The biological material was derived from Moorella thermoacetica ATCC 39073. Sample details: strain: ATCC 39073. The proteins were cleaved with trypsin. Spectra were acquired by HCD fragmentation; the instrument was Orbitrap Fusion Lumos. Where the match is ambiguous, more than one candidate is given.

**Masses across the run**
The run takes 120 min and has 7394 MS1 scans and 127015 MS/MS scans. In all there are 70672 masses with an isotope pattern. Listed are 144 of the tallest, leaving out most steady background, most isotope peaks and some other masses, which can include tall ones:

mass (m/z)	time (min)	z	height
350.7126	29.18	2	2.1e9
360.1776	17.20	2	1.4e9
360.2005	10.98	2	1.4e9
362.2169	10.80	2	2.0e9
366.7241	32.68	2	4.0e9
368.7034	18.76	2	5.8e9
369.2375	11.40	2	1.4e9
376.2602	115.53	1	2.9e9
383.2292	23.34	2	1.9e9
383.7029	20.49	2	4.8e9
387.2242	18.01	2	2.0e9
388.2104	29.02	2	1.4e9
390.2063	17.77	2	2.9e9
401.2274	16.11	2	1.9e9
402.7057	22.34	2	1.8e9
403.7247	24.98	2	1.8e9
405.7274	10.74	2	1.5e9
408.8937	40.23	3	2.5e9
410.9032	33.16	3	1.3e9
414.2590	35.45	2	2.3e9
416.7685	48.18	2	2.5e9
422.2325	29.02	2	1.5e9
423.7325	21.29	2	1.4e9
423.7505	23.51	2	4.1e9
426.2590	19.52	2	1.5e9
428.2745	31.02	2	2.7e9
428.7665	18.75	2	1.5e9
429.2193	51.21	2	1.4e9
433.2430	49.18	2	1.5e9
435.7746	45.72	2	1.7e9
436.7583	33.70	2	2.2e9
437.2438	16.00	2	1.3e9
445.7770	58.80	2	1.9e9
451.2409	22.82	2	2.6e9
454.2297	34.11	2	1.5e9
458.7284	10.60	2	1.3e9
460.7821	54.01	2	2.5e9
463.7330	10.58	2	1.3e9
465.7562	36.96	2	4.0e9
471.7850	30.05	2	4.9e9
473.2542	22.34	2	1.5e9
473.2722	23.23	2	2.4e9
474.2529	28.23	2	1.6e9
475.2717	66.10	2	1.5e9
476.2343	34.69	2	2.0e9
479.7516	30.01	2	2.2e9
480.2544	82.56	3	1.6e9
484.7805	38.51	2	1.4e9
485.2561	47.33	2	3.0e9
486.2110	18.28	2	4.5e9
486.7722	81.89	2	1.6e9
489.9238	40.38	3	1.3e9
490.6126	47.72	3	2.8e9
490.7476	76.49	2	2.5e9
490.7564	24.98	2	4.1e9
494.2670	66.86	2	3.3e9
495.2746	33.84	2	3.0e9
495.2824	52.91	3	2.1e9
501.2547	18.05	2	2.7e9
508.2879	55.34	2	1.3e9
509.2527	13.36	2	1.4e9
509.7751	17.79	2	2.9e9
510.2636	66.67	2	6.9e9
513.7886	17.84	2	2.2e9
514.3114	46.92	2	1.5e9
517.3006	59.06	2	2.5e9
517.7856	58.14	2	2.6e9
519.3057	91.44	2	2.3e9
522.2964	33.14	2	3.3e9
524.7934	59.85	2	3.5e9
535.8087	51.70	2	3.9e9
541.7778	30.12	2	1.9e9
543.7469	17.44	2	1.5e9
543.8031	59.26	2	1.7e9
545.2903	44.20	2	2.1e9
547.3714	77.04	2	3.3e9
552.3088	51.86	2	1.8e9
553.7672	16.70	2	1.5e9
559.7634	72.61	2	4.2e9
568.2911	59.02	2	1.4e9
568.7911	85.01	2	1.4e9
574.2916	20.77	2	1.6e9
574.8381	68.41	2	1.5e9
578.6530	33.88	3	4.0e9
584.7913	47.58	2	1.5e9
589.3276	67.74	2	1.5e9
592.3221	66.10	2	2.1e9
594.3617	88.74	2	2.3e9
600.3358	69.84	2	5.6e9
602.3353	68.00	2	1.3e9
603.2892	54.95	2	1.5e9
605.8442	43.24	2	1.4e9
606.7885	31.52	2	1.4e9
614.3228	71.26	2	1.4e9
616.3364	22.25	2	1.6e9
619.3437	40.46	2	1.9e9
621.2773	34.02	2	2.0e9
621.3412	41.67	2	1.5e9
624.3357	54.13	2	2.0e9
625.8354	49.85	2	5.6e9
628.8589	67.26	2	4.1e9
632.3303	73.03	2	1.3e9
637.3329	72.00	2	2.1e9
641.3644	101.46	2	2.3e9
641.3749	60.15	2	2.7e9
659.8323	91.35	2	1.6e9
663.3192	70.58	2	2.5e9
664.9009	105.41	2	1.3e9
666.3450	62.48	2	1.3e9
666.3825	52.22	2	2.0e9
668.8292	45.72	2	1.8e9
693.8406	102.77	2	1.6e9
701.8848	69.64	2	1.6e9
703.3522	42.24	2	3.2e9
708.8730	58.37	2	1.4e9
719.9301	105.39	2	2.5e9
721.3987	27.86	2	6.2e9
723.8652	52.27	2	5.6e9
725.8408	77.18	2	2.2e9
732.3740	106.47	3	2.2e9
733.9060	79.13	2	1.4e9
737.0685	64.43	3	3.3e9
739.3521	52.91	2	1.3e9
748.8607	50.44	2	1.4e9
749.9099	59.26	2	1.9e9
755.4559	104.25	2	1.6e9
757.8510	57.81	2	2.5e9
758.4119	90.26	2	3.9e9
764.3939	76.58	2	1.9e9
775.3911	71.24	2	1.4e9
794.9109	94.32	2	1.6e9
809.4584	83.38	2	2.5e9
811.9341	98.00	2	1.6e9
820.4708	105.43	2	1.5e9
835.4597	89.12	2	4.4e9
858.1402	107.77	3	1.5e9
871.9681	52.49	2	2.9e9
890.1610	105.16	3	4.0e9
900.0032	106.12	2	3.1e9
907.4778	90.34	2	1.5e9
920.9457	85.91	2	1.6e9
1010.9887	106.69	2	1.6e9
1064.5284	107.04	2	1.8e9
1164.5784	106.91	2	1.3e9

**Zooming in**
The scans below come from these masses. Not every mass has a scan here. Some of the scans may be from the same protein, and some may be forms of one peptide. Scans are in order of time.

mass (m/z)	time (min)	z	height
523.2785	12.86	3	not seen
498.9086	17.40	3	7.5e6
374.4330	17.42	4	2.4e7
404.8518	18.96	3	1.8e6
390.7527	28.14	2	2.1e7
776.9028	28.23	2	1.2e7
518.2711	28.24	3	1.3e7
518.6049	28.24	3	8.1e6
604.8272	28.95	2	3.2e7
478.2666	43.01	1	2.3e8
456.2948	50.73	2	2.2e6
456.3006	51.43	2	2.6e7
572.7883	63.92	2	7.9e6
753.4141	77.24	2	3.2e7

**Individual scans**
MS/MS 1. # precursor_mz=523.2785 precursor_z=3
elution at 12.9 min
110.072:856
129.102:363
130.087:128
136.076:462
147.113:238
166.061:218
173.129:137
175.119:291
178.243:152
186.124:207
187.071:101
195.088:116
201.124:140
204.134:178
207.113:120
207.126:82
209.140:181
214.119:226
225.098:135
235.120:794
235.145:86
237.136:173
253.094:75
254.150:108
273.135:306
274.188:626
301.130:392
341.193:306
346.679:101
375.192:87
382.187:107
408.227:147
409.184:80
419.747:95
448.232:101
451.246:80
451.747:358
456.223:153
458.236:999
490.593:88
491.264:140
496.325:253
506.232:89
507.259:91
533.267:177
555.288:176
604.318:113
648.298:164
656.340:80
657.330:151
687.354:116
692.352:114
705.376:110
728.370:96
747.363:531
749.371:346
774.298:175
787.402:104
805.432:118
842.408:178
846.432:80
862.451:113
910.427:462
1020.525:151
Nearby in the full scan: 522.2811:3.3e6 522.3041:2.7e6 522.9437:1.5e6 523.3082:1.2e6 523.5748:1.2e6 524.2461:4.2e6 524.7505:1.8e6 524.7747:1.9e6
ID: not identified

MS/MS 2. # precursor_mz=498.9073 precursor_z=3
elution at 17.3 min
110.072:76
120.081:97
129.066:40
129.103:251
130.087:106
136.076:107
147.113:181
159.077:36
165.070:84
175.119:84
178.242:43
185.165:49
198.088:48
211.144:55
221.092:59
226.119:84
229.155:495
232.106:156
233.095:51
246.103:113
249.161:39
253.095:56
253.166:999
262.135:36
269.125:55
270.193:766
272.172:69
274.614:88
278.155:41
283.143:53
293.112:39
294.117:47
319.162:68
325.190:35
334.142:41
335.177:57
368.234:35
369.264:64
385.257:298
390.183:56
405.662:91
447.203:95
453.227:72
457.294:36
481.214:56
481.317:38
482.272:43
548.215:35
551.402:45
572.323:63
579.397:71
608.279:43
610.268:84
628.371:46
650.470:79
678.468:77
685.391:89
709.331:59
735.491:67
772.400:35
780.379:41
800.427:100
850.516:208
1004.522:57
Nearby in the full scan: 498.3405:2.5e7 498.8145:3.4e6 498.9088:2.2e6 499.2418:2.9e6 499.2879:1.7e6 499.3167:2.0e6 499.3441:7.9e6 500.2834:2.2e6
ID: HDTHGFDIDRPGK
Reliability: secure, 99%
Competing matches: n/a
Source protein: Molybdopterin guanine dinucleotide biosynthesis accessory protein MobB (Moth_1819, Q2RHH0)
What each peak is:
110.072:76 <imm H>
120.081:97 <imm F>
129.066:40 <?>
129.103:251 <y1-H2O>
130.087:106 <y1-NH3>
136.076:107 <?>
147.113:181 <y1>
159.077:36 <?>
165.070:84 <?>
175.119:84 <?>
178.242:43 <?>
185.165:49 <?>
198.088:48 <?>
211.144:55 <?>
221.092:59 <?>
226.119:84 <?>
229.155:495 <?>
232.106:156 <?>
233.095:51 <?>
246.103:113 <b4^2>
249.161:39 <?>
253.095:56 <b2>
253.166:999 <?>
262.135:36 <?>
269.125:55 <?>
270.193:766 <?>
272.172:69 <?>
274.614:88 <b5^2>
278.155:41 <?>
283.143:53 <?>
293.112:39 <?>
294.117:47 <?>
319.162:68 <?>
325.190:35 <?>
334.142:41 <?>
335.177:57 <?>
368.234:35 <?>
369.264:64 <?>
385.257:298 <?>
390.183:56 <?>
405.662:91 <b7^2>
447.203:95 <?>
453.227:72 <?>
457.294:36 <y4>
481.214:56 <?>
481.317:38 <?>
482.272:43 <?>
548.215:35 <b5>
551.402:45 <?>
572.323:63 <y5>
579.397:71 <?>
608.279:43 <?>
610.268:84 <?>
628.371:46 <?>
650.470:79 <?>
678.468:77 <?>
685.391:89 <y6>
709.331:59 <?>
735.491:67 <?>
772.400:35 <?>
780.379:41 <?>
800.427:100 <y7>
850.516:208 <?>
1004.522:57 <y9>
Apparently also in the isolation window: LVRPIVGDK, charge 2, m/z 498.81; its peaks: y3 = 319.16; b3 = 369.26; b5 = 579.40; y6 = 628.37; b6 = 678.47; b7 = 735.49; b8 = 850.52

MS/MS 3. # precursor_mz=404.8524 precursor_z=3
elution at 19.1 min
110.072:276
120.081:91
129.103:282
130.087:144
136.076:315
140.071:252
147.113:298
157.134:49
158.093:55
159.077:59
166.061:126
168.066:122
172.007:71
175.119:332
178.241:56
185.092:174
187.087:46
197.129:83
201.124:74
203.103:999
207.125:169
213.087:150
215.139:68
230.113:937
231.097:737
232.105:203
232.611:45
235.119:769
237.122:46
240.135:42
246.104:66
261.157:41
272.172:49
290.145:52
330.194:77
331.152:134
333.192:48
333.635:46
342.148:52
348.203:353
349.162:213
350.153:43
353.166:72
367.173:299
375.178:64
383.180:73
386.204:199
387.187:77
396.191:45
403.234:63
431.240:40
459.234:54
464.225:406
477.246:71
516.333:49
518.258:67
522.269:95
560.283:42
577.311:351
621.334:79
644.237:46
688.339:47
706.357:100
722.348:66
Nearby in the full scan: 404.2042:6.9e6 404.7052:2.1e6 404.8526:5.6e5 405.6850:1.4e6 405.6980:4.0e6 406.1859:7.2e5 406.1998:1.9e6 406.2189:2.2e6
Compared with scan 2, this peptide measures about 282.16 Da lighter. The peaks in common include that scan's b4^2. Moved by the same mass: that scan's y6 to 403.23 (y3 here), y7 to 518.26 (y4 here), y9 to 722.35 (y6 here).
ID: HDTHGFDIDR
Reliability: favoured, 75%
Competing matches: n/a
Source protein: Molybdopterin guanine dinucleotide biosynthesis accessory protein MobB (Moth_1819, Q2RHH0), if the peptide is right
What each peak is:
110.072:276 <imm H>
120.081:91 <imm F>
129.103:282 <?>
130.087:144 <?>
136.076:315 <?>
140.071:252 <?>
147.113:298 <?>
157.134:49 <?>
158.093:55 <y1-NH3>
159.077:59 <?>
166.061:126 <?>
168.066:122 <?>
172.007:71 <?>
175.119:332 <y1>
178.241:56 <?>
185.092:174 <?>
187.087:46 <?>
197.129:83 <?>
201.124:74 <?>
203.103:999 <?>
207.125:169 <?>
213.087:150 <?>
215.139:68 <?>
230.113:937 <?>
231.097:737 <?>
232.105:203 <?>
232.611:45 <?>
235.119:769 <?>
237.122:46 <?>
240.135:42 <?>
246.104:66 <b4^2>
261.157:41 <?>
272.172:49 <?>
290.145:52 <y2>
330.194:77 <?>
331.152:134 <?>
333.192:48 <?>
333.635:46 <?>
342.148:52 <?>
348.203:353 <?>
349.162:213 <?>
350.153:43 <?>
353.166:72 <y6-NH3^2>
367.173:299 <?>
375.178:64 <?>
383.180:73 <?>
386.204:199 <y3-NH3>
387.187:77 <?>
396.191:45 <?>
403.234:63 <y3>
431.240:40 <?>
459.234:54 <?>
464.225:406 <?>
477.246:71 <?>
516.333:49 <?>
518.258:67 <y4>
522.269:95 <?>
560.283:42 <?>
577.311:351 <?>
621.334:79 <?>
644.237:46 <?>
688.339:47 <?>
706.357:100 <?>
722.348:66 <y6>

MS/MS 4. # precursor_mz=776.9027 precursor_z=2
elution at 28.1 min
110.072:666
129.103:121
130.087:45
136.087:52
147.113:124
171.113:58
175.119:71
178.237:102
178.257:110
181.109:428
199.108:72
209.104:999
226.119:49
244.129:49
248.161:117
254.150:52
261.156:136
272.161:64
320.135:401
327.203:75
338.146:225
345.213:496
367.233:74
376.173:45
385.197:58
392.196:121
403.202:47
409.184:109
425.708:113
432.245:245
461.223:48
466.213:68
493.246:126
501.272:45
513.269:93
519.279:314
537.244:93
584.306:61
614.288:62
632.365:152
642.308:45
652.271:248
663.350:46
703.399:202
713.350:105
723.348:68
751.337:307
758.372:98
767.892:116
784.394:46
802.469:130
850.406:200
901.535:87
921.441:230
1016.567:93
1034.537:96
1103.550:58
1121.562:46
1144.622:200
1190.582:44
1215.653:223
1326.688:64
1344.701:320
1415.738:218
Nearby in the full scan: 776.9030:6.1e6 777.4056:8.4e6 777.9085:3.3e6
ID: HAEAGADVVAISSPTK
Reliability: secure, 99%
Competing matches: n/a
Source protein: Molybdopterin guanine dinucleotide biosynthesis accessory protein MobB (Moth_1819, Q2RHH0)
What each peak is:
110.072:666 <imm H>
129.103:121 <y1-H2O>
130.087:45 <y1-NH3>
136.087:52 <?>
147.113:124 <y1>
171.113:58 <VA internal>
175.119:71 <?>
178.237:102 <?>
178.257:110 <?>
181.109:428 <a2>
199.108:72 <PT internal>
209.104:999 <b2>
226.119:49 <?>
244.129:49 <?>
248.161:117 <y2>
254.150:52 <AIS-H2O internal>
261.156:136 <?>
272.161:64 <AIS internal>
320.135:401 <b3-H2O>
327.203:75 <y3-H2O>
338.146:225 <b3>
345.213:496 <y3>
367.233:74 <?>
376.173:45 <b8^2>
385.197:58 <?>
392.196:121 <?>
403.202:47 <?>
409.184:109 <b4>
425.708:113 <b9^2>
432.245:245 <y4>
461.223:48 <b10^2>
466.213:68 <?>
493.246:126 <?>
501.272:45 <y5-H2O>
513.269:93 <?>
519.279:314 <y5>
537.244:93 <b6>
584.306:61 <?>
614.288:62 <?>
632.365:152 <y6>
642.308:45 <?>
652.271:248 <b7>
663.350:46 <?>
703.399:202 <y7>
713.350:105 <?>
723.348:68 <a8>
751.337:307 <b8>
758.372:98 <?>
767.892:116 <p-H2O^2>
784.394:46 <?>
802.469:130 <y8>
850.406:200 <b9>
901.535:87 <y9>
921.441:230 <b10>
1016.567:93 <y10>
1034.537:96 <b11>
1103.550:58 <b12-H2O>
1121.562:46 <b12>
1144.622:200 <y12>
1190.582:44 <b13-H2O>
1215.653:223 <y13>
1326.688:64 <y14-H2O>
1344.701:320 <y14>
1415.738:218 <y15>

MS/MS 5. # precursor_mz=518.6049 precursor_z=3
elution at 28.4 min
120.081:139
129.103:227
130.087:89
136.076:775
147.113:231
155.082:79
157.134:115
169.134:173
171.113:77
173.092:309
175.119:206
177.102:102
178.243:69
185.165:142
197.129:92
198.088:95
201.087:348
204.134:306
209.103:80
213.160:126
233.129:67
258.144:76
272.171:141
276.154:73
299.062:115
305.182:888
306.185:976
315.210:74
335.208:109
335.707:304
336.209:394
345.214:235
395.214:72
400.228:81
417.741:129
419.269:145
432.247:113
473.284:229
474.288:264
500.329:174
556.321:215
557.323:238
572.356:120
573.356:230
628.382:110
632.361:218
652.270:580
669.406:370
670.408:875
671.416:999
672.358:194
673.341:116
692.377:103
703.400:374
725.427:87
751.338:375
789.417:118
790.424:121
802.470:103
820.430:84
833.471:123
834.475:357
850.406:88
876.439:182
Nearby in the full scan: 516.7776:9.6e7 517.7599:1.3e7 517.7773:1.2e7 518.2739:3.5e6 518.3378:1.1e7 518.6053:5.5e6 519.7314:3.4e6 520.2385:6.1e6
ID: HAEAGADVVAISSPTK as its M+1 isotope
Reliability: secure, 99%
Competing matches: n/a
Source protein: Molybdopterin guanine dinucleotide biosynthesis accessory protein MobB (Moth_1819, Q2RHH0)
What each peak is:
120.081:139 <?>
129.103:227 <y1-H2O>
130.087:89 <y1-NH3>
136.076:775 <?>
147.113:231 <y1>
155.082:79 <?>
157.134:115 <?>
169.134:173 <?>
171.113:77 <?>
173.092:309 <?>
175.119:206 <?>
177.102:102 <?>
178.243:69 <?>
185.165:142 <?>
197.129:92 <?>
198.088:95 <?>
201.087:348 <?>
204.134:306 <?>
209.103:80 <b2>
213.160:126 <?>
233.129:67 <?>
258.144:76 <?>
272.171:141 <?>
276.154:73 <?>
299.062:115 <?>
305.182:888 <?>
306.185:976 <?>
315.210:74 <?>
335.208:109 <?>
335.707:304 <?>
336.209:394 <?>
345.214:235 <y3>
395.214:72 <?>
400.228:81 <?>
417.741:129 <?>
419.269:145 <?>
432.247:113 <y4>
473.284:229 <?>
474.288:264 <?>
500.329:174 <?>
556.321:215 <?>
557.323:238 <?>
572.356:120 <?>
573.356:230 <?>
628.382:110 <?>
632.361:218 <y6>
652.270:580 <b7>
669.406:370 <?>
670.408:875 <?>
671.416:999 <?>
672.358:194 <?>
673.341:116 <?>
692.377:103 <?>
703.400:374 <y7>
725.427:87 <?>
751.338:375 <b8>
789.417:118 <?>
790.424:121 <?>
802.470:103 <y8>
820.430:84 <?>
833.471:123 <?>
834.475:357 <?>
850.406:88 <b9>
876.439:182 <?>

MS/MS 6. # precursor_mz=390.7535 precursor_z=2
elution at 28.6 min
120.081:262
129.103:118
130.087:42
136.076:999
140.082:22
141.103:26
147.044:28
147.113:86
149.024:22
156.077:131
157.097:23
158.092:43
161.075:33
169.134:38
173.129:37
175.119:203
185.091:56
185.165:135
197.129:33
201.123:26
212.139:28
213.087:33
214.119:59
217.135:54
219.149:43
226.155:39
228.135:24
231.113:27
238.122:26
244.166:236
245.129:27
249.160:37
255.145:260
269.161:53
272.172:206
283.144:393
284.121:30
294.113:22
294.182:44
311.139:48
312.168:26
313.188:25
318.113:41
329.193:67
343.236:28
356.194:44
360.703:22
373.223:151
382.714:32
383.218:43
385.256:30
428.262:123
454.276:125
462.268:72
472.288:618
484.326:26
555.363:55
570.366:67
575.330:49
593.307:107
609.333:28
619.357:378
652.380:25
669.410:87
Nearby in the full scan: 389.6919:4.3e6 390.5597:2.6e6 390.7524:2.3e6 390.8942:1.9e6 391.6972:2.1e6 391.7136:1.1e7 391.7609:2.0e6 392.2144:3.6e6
ID: QVVPPLK
Reliability: favoured, 70%
Competing matches: QVVPLPK (outside chance, 5%)
Source protein: inorganic diphosphatase (MOTE_14280, A0A1J5NTA6, Neomoorella thermoacetica), if the peptide is right
What each peak is for the leading candidate:
120.081:262 <?>
129.103:118 <y1-H2O>
130.087:42 <y1-NH3>
136.076:999 <?>
140.082:22 <?>
141.103:26 <?>
147.044:28 <?>
147.113:86 <y1>
149.024:22 <?>
156.077:131 <?>
157.097:23 <?>
158.092:43 <?>
161.075:33 <?>
169.134:38 <?>
173.129:37 <?>
175.119:203 <?>
185.091:56 <?>
185.165:135 <?>
197.129:33 <?>
201.123:26 <?>
212.139:28 <?>
213.087:33 <?>
214.119:59 <?>
217.135:54 <?>
219.149:43 <?>
226.155:39 <?>
228.135:24 <b2>
231.113:27 <?>
238.122:26 <?>
244.166:236 <?>
245.129:27 <?>
249.160:37 <?>
255.145:260 <?>
269.161:53 <?>
272.172:206 <?>
283.144:393 <?>
284.121:30 <?>
294.113:22 <?>
294.182:44 <?>
311.139:48 <?>
312.168:26 <?>
313.188:25 <?>
318.113:41 <?>
329.193:67 <?>
343.236:28 <?>
356.194:44 <?>
360.703:22 <?>
373.223:151 <?>
382.714:32 <?>
383.218:43 <?>
385.256:30 <?>
428.262:123 <?>
454.276:125 <?>
462.268:72 <?>
472.288:618 <?>
484.326:26 <?>
555.363:55 <?>
570.366:67 <?>
575.330:49 <?>
593.307:107 <?>
609.333:28 <?>
619.357:378 <?>
652.380:25 <?>
669.410:87 <?>

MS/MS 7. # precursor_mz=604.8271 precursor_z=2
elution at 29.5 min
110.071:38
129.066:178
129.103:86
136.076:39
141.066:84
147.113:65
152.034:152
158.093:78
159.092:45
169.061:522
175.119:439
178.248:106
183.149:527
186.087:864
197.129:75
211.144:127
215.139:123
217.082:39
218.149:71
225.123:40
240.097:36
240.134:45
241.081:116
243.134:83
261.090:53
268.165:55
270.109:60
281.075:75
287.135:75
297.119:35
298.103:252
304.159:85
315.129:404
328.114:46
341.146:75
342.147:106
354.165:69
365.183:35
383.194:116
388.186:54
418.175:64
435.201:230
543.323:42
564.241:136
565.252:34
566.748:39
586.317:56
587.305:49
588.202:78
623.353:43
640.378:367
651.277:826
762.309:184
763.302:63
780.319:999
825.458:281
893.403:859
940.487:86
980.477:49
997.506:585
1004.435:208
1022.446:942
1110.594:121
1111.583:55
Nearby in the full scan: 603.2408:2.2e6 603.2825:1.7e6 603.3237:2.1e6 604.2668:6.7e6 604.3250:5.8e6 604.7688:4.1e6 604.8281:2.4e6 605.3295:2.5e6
ID: unknown

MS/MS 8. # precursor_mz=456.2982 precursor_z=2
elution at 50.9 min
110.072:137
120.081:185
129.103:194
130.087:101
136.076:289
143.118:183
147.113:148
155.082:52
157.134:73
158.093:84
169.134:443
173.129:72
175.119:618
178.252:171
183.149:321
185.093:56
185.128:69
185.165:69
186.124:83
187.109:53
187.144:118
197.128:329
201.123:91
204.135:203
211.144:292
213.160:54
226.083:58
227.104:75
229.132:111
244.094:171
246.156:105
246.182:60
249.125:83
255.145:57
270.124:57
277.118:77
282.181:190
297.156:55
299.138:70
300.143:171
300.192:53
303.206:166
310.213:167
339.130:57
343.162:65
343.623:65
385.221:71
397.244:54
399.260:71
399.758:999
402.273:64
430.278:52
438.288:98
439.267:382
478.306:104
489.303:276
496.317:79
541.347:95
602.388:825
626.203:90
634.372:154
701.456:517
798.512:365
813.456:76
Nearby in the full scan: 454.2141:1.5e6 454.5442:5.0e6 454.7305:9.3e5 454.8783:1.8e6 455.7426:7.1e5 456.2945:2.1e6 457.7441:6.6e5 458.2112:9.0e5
ID: IPVISVVGK
Reliability: secure, 99%
Competing matches: n/a
Source protein: Molybdopterin guanine dinucleotide biosynthesis accessory protein MobB (Moth_1819, Q2RHH0)
What each peak is:
110.072:137 <?>
120.081:185 <?>
129.103:194 <y1-H2O>
130.087:101 <y1-NH3>
136.076:289 <?>
143.118:183 <?>
147.113:148 <y1>
155.082:52 <?>
157.134:73 <?>
158.093:84 <?>
169.134:443 <PV-CO internal>
173.129:72 <IS-CO internal>
175.119:618 <?>
178.252:171 <?>
183.149:321 <a2>
185.093:56 <?>
185.128:69 <?>
185.165:69 <VI-CO internal>
186.124:83 <y2-H2O>
187.109:53 <y2-NH3>
187.144:118 <?>
197.128:329 <PV internal>
201.123:91 <IS internal>
204.135:203 <y2>
211.144:292 <b2>
213.160:54 <VI internal>
226.083:58 <?>
227.104:75 <?>
229.132:111 <?>
244.094:171 <?>
246.156:105 <?>
246.182:60 <?>
249.125:83 <?>
255.145:57 <?>
270.124:57 <?>
277.118:77 <?>
282.181:190 <VIS-H2O internal>
297.156:55 <?>
299.138:70 <?>
300.143:171 <?>
300.192:53 <VIS internal>
303.206:166 <y3>
310.213:167 <b3>
339.130:57 <?>
343.162:65 <?>
343.623:65 <?>
385.221:71 <?>
397.244:54 <PVIS internal>
399.260:71 <VISV internal>
399.758:999 <y8^2>
402.273:64 <y4>
430.278:52 <?>
438.288:98 <?>
439.267:382 <?>
478.306:104 <?>
489.303:276 <y5>
496.317:79 <PVISV internal>
541.347:95 <?>
602.388:825 <y6>
626.203:90 <?>
634.372:154 <?>
701.456:517 <y7>
798.512:365 <y8>
813.456:76 <?>

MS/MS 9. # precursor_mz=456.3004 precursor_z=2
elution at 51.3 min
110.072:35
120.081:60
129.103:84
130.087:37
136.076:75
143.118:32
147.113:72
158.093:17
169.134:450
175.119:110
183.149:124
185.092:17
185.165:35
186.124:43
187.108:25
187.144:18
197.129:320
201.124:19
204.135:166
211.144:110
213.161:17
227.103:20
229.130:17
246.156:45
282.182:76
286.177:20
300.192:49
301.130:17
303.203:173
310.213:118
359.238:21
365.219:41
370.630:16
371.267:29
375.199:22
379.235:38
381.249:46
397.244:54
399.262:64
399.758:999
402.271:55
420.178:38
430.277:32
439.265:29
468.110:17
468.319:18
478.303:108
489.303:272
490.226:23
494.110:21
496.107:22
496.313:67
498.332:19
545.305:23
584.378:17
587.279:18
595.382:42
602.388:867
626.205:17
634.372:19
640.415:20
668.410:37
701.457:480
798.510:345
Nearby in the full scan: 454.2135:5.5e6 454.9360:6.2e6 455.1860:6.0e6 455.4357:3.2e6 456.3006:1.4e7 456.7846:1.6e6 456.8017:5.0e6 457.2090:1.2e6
The same precursor as scan 8 and at about the same time. Shared peaks include that scan's y2, y3, y4, y5, y6, y7, y8 and y8^2.
ID: IPVISVVGK
Reliability: secure, 99%
Competing matches: n/a
Source protein: Molybdopterin guanine dinucleotide biosynthesis accessory protein MobB (Moth_1819, Q2RHH0)
What each peak is:
110.072:35 <?>
120.081:60 <?>
129.103:84 <y1-H2O>
130.087:37 <y1-NH3>
136.076:75 <?>
143.118:32 <?>
147.113:72 <y1>
158.093:17 <?>
169.134:450 <PV-CO internal>
175.119:110 <?>
183.149:124 <a2>
185.092:17 <?>
185.165:35 <VI-CO internal>
186.124:43 <y2-H2O>
187.108:25 <y2-NH3>
187.144:18 <?>
197.129:320 <PV internal>
201.124:19 <IS internal>
204.135:166 <y2>
211.144:110 <b2>
213.161:17 <VI internal>
227.103:20 <?>
229.130:17 <?>
246.156:45 <?>
282.182:76 <VIS-H2O internal>
286.177:20 <y3-NH3>
300.192:49 <VIS internal>
301.130:17 <?>
303.203:173 <y3>
310.213:118 <b3>
359.238:21 <?>
365.219:41 <?>
370.630:16 <?>
371.267:29 <?>
375.199:22 <?>
379.235:38 <?>
381.249:46 <?>
397.244:54 <PVIS internal>
399.262:64 <VISV internal>
399.758:999 <y8^2>
402.271:55 <y4>
420.178:38 <?>
430.277:32 <?>
439.265:29 <?>
468.110:17 <?>
468.319:18 <?>
478.303:108 <?>
489.303:272 <y5>
490.226:23 <?>
494.110:21 <?>
496.107:22 <?>
496.313:67 <PVISV internal>
498.332:19 <?>
545.305:23 <?>
584.378:17 <y6-H2O>
587.279:18 <?>
595.382:42 <PVISVV internal>
602.388:867 <y6>
626.205:17 <?>
634.372:19 <?>
640.415:20 <?>
668.410:37 <?>
701.457:480 <y7>
798.510:345 <y8>

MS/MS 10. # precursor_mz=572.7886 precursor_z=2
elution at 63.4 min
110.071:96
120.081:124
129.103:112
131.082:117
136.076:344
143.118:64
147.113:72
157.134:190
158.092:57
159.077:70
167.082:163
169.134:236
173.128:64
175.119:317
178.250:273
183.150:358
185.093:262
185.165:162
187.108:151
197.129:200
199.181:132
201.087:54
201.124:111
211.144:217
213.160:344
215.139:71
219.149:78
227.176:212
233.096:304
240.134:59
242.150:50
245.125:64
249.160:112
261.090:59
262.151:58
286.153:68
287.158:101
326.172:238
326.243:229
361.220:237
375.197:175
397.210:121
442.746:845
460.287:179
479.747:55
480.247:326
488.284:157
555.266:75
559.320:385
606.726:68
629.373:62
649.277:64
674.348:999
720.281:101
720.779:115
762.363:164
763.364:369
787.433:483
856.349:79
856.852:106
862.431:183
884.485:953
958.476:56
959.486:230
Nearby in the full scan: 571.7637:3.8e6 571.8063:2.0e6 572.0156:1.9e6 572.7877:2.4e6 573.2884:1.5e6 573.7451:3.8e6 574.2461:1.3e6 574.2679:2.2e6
ID: EMPLDAIAER
Reliability: secure, 99%
Competing matches: n/a
Source protein: Molybdopterin guanine dinucleotide biosynthesis accessory protein MobB (Moth_1819, Q2RHH0)
What each peak is:
110.071:96 <?>
120.081:124 <?>
129.103:112 <?>
131.082:117 <?>
136.076:344 <?>
143.118:64 <?>
147.113:72 <?>
157.134:190 <?>
158.092:57 <y1-NH3>
159.077:70 <?>
167.082:163 <?>
169.134:236 <?>
173.128:64 <?>
175.119:317 <y1>
178.250:273 <?>
183.150:358 <?>
185.093:262 <?>
185.165:162 <?>
187.108:151 <?>
197.129:200 <?>
199.181:132 <?>
201.087:54 <?>
201.124:111 <?>
211.144:217 <?>
213.160:344 <?>
215.139:71 <?>
219.149:78 <?>
227.176:212 <?>
233.096:304 <a2>
240.134:59 <?>
242.150:50 <?>
245.125:64 <?>
249.160:112 <?>
261.090:59 <b2>
262.151:58 <?>
286.153:68 <y2-H2O>
287.158:101 <?>
326.172:238 <PLD internal>
326.243:229 <?>
361.220:237 <?>
375.197:175 <y3>
397.210:121 <PLDA internal>
442.746:845 <y8^2>
460.287:179 <?>
479.747:55 <?>
480.247:326 <?>
488.284:157 <y4>
555.266:75 <?>
559.320:385 <y5>
606.726:68 <?>
629.373:62 <?>
649.277:64 <?>
674.348:999 <y6>
720.281:101 <?>
720.779:115 <?>
762.363:164 <?>
763.364:369 <?>
787.433:483 <y7>
856.349:79 <?>
856.852:106 <?>
862.431:183 <?>
884.485:953 <y8>
958.476:56 <?>
959.486:230 <?>

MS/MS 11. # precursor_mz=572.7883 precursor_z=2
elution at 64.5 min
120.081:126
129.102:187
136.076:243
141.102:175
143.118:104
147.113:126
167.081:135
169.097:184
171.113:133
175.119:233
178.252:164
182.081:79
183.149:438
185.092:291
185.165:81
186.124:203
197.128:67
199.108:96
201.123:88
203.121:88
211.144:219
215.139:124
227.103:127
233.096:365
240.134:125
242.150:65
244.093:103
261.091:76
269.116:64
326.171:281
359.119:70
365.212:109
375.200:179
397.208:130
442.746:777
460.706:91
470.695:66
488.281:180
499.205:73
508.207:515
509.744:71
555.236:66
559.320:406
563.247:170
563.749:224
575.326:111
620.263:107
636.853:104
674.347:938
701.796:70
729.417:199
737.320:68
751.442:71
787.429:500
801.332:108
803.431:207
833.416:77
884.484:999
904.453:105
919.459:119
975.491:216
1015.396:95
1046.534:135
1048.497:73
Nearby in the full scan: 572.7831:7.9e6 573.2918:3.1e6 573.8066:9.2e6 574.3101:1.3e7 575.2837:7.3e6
Same precursor as scan 10. Shared peaks include that scan's y1, y3, y4, y5, y6, y7, y8 and y8^2.
ID: EMPLDAIAER
Reliability: secure, 99%
Competing matches: n/a
Source protein: Molybdopterin guanine dinucleotide biosynthesis accessory protein MobB (Moth_1819, Q2RHH0)
What each peak is:
120.081:126 <?>
129.102:187 <?>
136.076:243 <?>
141.102:175 <?>
143.118:104 <?>
147.113:126 <?>
167.081:135 <?>
169.097:184 <?>
171.113:133 <?>
175.119:233 <y1>
178.252:164 <?>
182.081:79 <?>
183.149:438 <?>
185.092:291 <?>
185.165:81 <?>
186.124:203 <?>
197.128:67 <?>
199.108:96 <?>
201.123:88 <?>
203.121:88 <?>
211.144:219 <?>
215.139:124 <?>
227.103:127 <?>
233.096:365 <a2>
240.134:125 <?>
242.150:65 <?>
244.093:103 <?>
261.091:76 <b2>
269.116:64 <?>
326.171:281 <PLD internal>
359.119:70 <?>
365.212:109 <?>
375.200:179 <y3>
397.208:130 <PLDA internal>
442.746:777 <y8^2>
460.706:91 <?>
470.695:66 <?>
488.281:180 <y4>
499.205:73 <?>
508.207:515 <?>
509.744:71 <?>
555.236:66 <?>
559.320:406 <y5>
563.247:170 <?>
563.749:224 <?>
575.326:111 <?>
620.263:107 <?>
636.853:104 <?>
674.347:938 <y6>
701.796:70 <?>
729.417:199 <?>
737.320:68 <?>
751.442:71 <?>
787.429:500 <y7>
801.332:108 <?>
803.431:207 <?>
833.416:77 <?>
884.484:999 <y8>
904.453:105 <?>
919.459:119 <?>
975.491:216 <?>
1015.396:95 <?>
1046.534:135 <?>
1048.497:73 <?>

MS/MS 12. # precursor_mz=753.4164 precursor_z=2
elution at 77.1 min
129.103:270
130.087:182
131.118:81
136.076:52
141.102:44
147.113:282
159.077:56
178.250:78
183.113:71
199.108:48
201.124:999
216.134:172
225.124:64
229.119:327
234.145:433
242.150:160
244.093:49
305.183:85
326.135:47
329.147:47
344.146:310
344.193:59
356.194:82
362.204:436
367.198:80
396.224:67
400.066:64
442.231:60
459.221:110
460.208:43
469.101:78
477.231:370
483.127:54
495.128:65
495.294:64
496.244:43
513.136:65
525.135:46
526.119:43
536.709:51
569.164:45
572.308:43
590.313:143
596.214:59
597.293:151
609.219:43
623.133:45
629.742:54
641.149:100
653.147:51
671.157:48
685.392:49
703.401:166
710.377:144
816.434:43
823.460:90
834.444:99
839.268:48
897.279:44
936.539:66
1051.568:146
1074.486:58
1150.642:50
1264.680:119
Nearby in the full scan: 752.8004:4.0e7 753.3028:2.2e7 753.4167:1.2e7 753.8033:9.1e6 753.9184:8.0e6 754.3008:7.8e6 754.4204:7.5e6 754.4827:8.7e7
ID: IQNVDLIITEGYK
Reliability: secure, 99%
Competing matches: n/a
Source protein: Molybdopterin guanine dinucleotide biosynthesis accessory protein MobB (Moth_1819, Q2RHH0)
What each peak is:
129.103:270 <y1-H2O>
130.087:182 <y1-NH3>
131.118:81 <?>
136.076:52 <imm Y>
141.102:44 <?>
147.113:282 <y1>
159.077:56 <?>
178.250:78 <?>
183.113:71 <?>
199.108:48 <?>
201.124:999 <?>
216.134:172 <?>
225.124:64 <b2-NH3>
229.119:327 <?>
234.145:433 <?>
242.150:160 <b2>
244.093:49 <?>
305.183:85 <?>
326.135:47 <?>
329.147:47 <NVD internal>
344.146:310 <?>
344.193:59 <?>
356.194:82 <b3>
362.204:436 <?>
367.198:80 <y3>
396.224:67 <?>
400.066:64 <?>
442.231:60 <NVDL internal>
459.221:110 <?>
460.208:43 <?>
469.101:78 <?>
477.231:370 <?>
483.127:54 <?>
495.128:65 <?>
495.294:64 <?>
496.244:43 <y4>
513.136:65 <?>
525.135:46 <?>
526.119:43 <?>
536.709:51 <?>
569.164:45 <?>
572.308:43 <?>
590.313:143 <?>
596.214:59 <?>
597.293:151 <y5>
609.219:43 <?>
623.133:45 <?>
629.742:54 <?>
641.149:100 <?>
653.147:51 <?>
671.157:48 <?>
685.392:49 <?>
703.401:166 <?>
710.377:144 <y6>
816.434:43 <?>
823.460:90 <y7>
834.444:99 <?>
839.268:48 <?>
897.279:44 <?>
936.539:66 <y8>
1051.568:146 <y9>
1074.486:58 <?>
1150.642:50 <y10>
1264.680:119 <y11>

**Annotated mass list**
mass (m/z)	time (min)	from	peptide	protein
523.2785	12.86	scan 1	unknown	-
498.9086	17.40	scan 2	HDTHGFDIDRPGK	Molybdopterin guanine dinucleotide biosynthesis accessory protein MobB (Q2RHH0)
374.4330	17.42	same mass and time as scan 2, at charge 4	HDTHGFDIDRPGK	Molybdopterin guanine dinucleotide biosynthesis accessory protein MobB (Q2RHH0)
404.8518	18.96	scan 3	HDTHGFDIDR (uncertain)	Molybdopterin guanine dinucleotide biosynthesis accessory protein MobB (Q2RHH0), if the peptide is right
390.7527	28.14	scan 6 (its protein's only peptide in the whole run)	QVVPPLK (uncertain)	inorganic diphosphatase (A0A1J5NTA6), if the peptide is right (rests on one peptide)
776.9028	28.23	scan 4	HAEAGADVVAISSPTK	Molybdopterin guanine dinucleotide biosynthesis accessory protein MobB (Q2RHH0)
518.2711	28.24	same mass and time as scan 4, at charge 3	HAEAGADVVAISSPTK	Molybdopterin guanine dinucleotide biosynthesis accessory protein MobB (Q2RHH0)
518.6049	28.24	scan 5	HAEAGADVVAISSPTK as its M+1 isotope	Molybdopterin guanine dinucleotide biosynthesis accessory protein MobB (Q2RHH0)
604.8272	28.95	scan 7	unknown	-
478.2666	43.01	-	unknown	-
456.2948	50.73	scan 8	IPVISVVGK	Molybdopterin guanine dinucleotide biosynthesis accessory protein MobB (Q2RHH0)
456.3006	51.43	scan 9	IPVISVVGK	Molybdopterin guanine dinucleotide biosynthesis accessory protein MobB (Q2RHH0)
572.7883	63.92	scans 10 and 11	EMPLDAIAER	Molybdopterin guanine dinucleotide biosynthesis accessory protein MobB (Q2RHH0)
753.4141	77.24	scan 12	IQNVDLIITEGYK	Molybdopterin guanine dinucleotide biosynthesis accessory protein MobB (Q2RHH0)

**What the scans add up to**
- Scans 2, 4, 5, 8, 9, 10, 11 and 12: 5 peptides of Molybdopterin guanine dinucleotide biosynthesis accessory protein MobB (Moth_1819, Q2RHH0). These scans cover residues 9-17, 45-57, 62-77 and 87-109 of its 178 residues. Scan 3 may belong here too.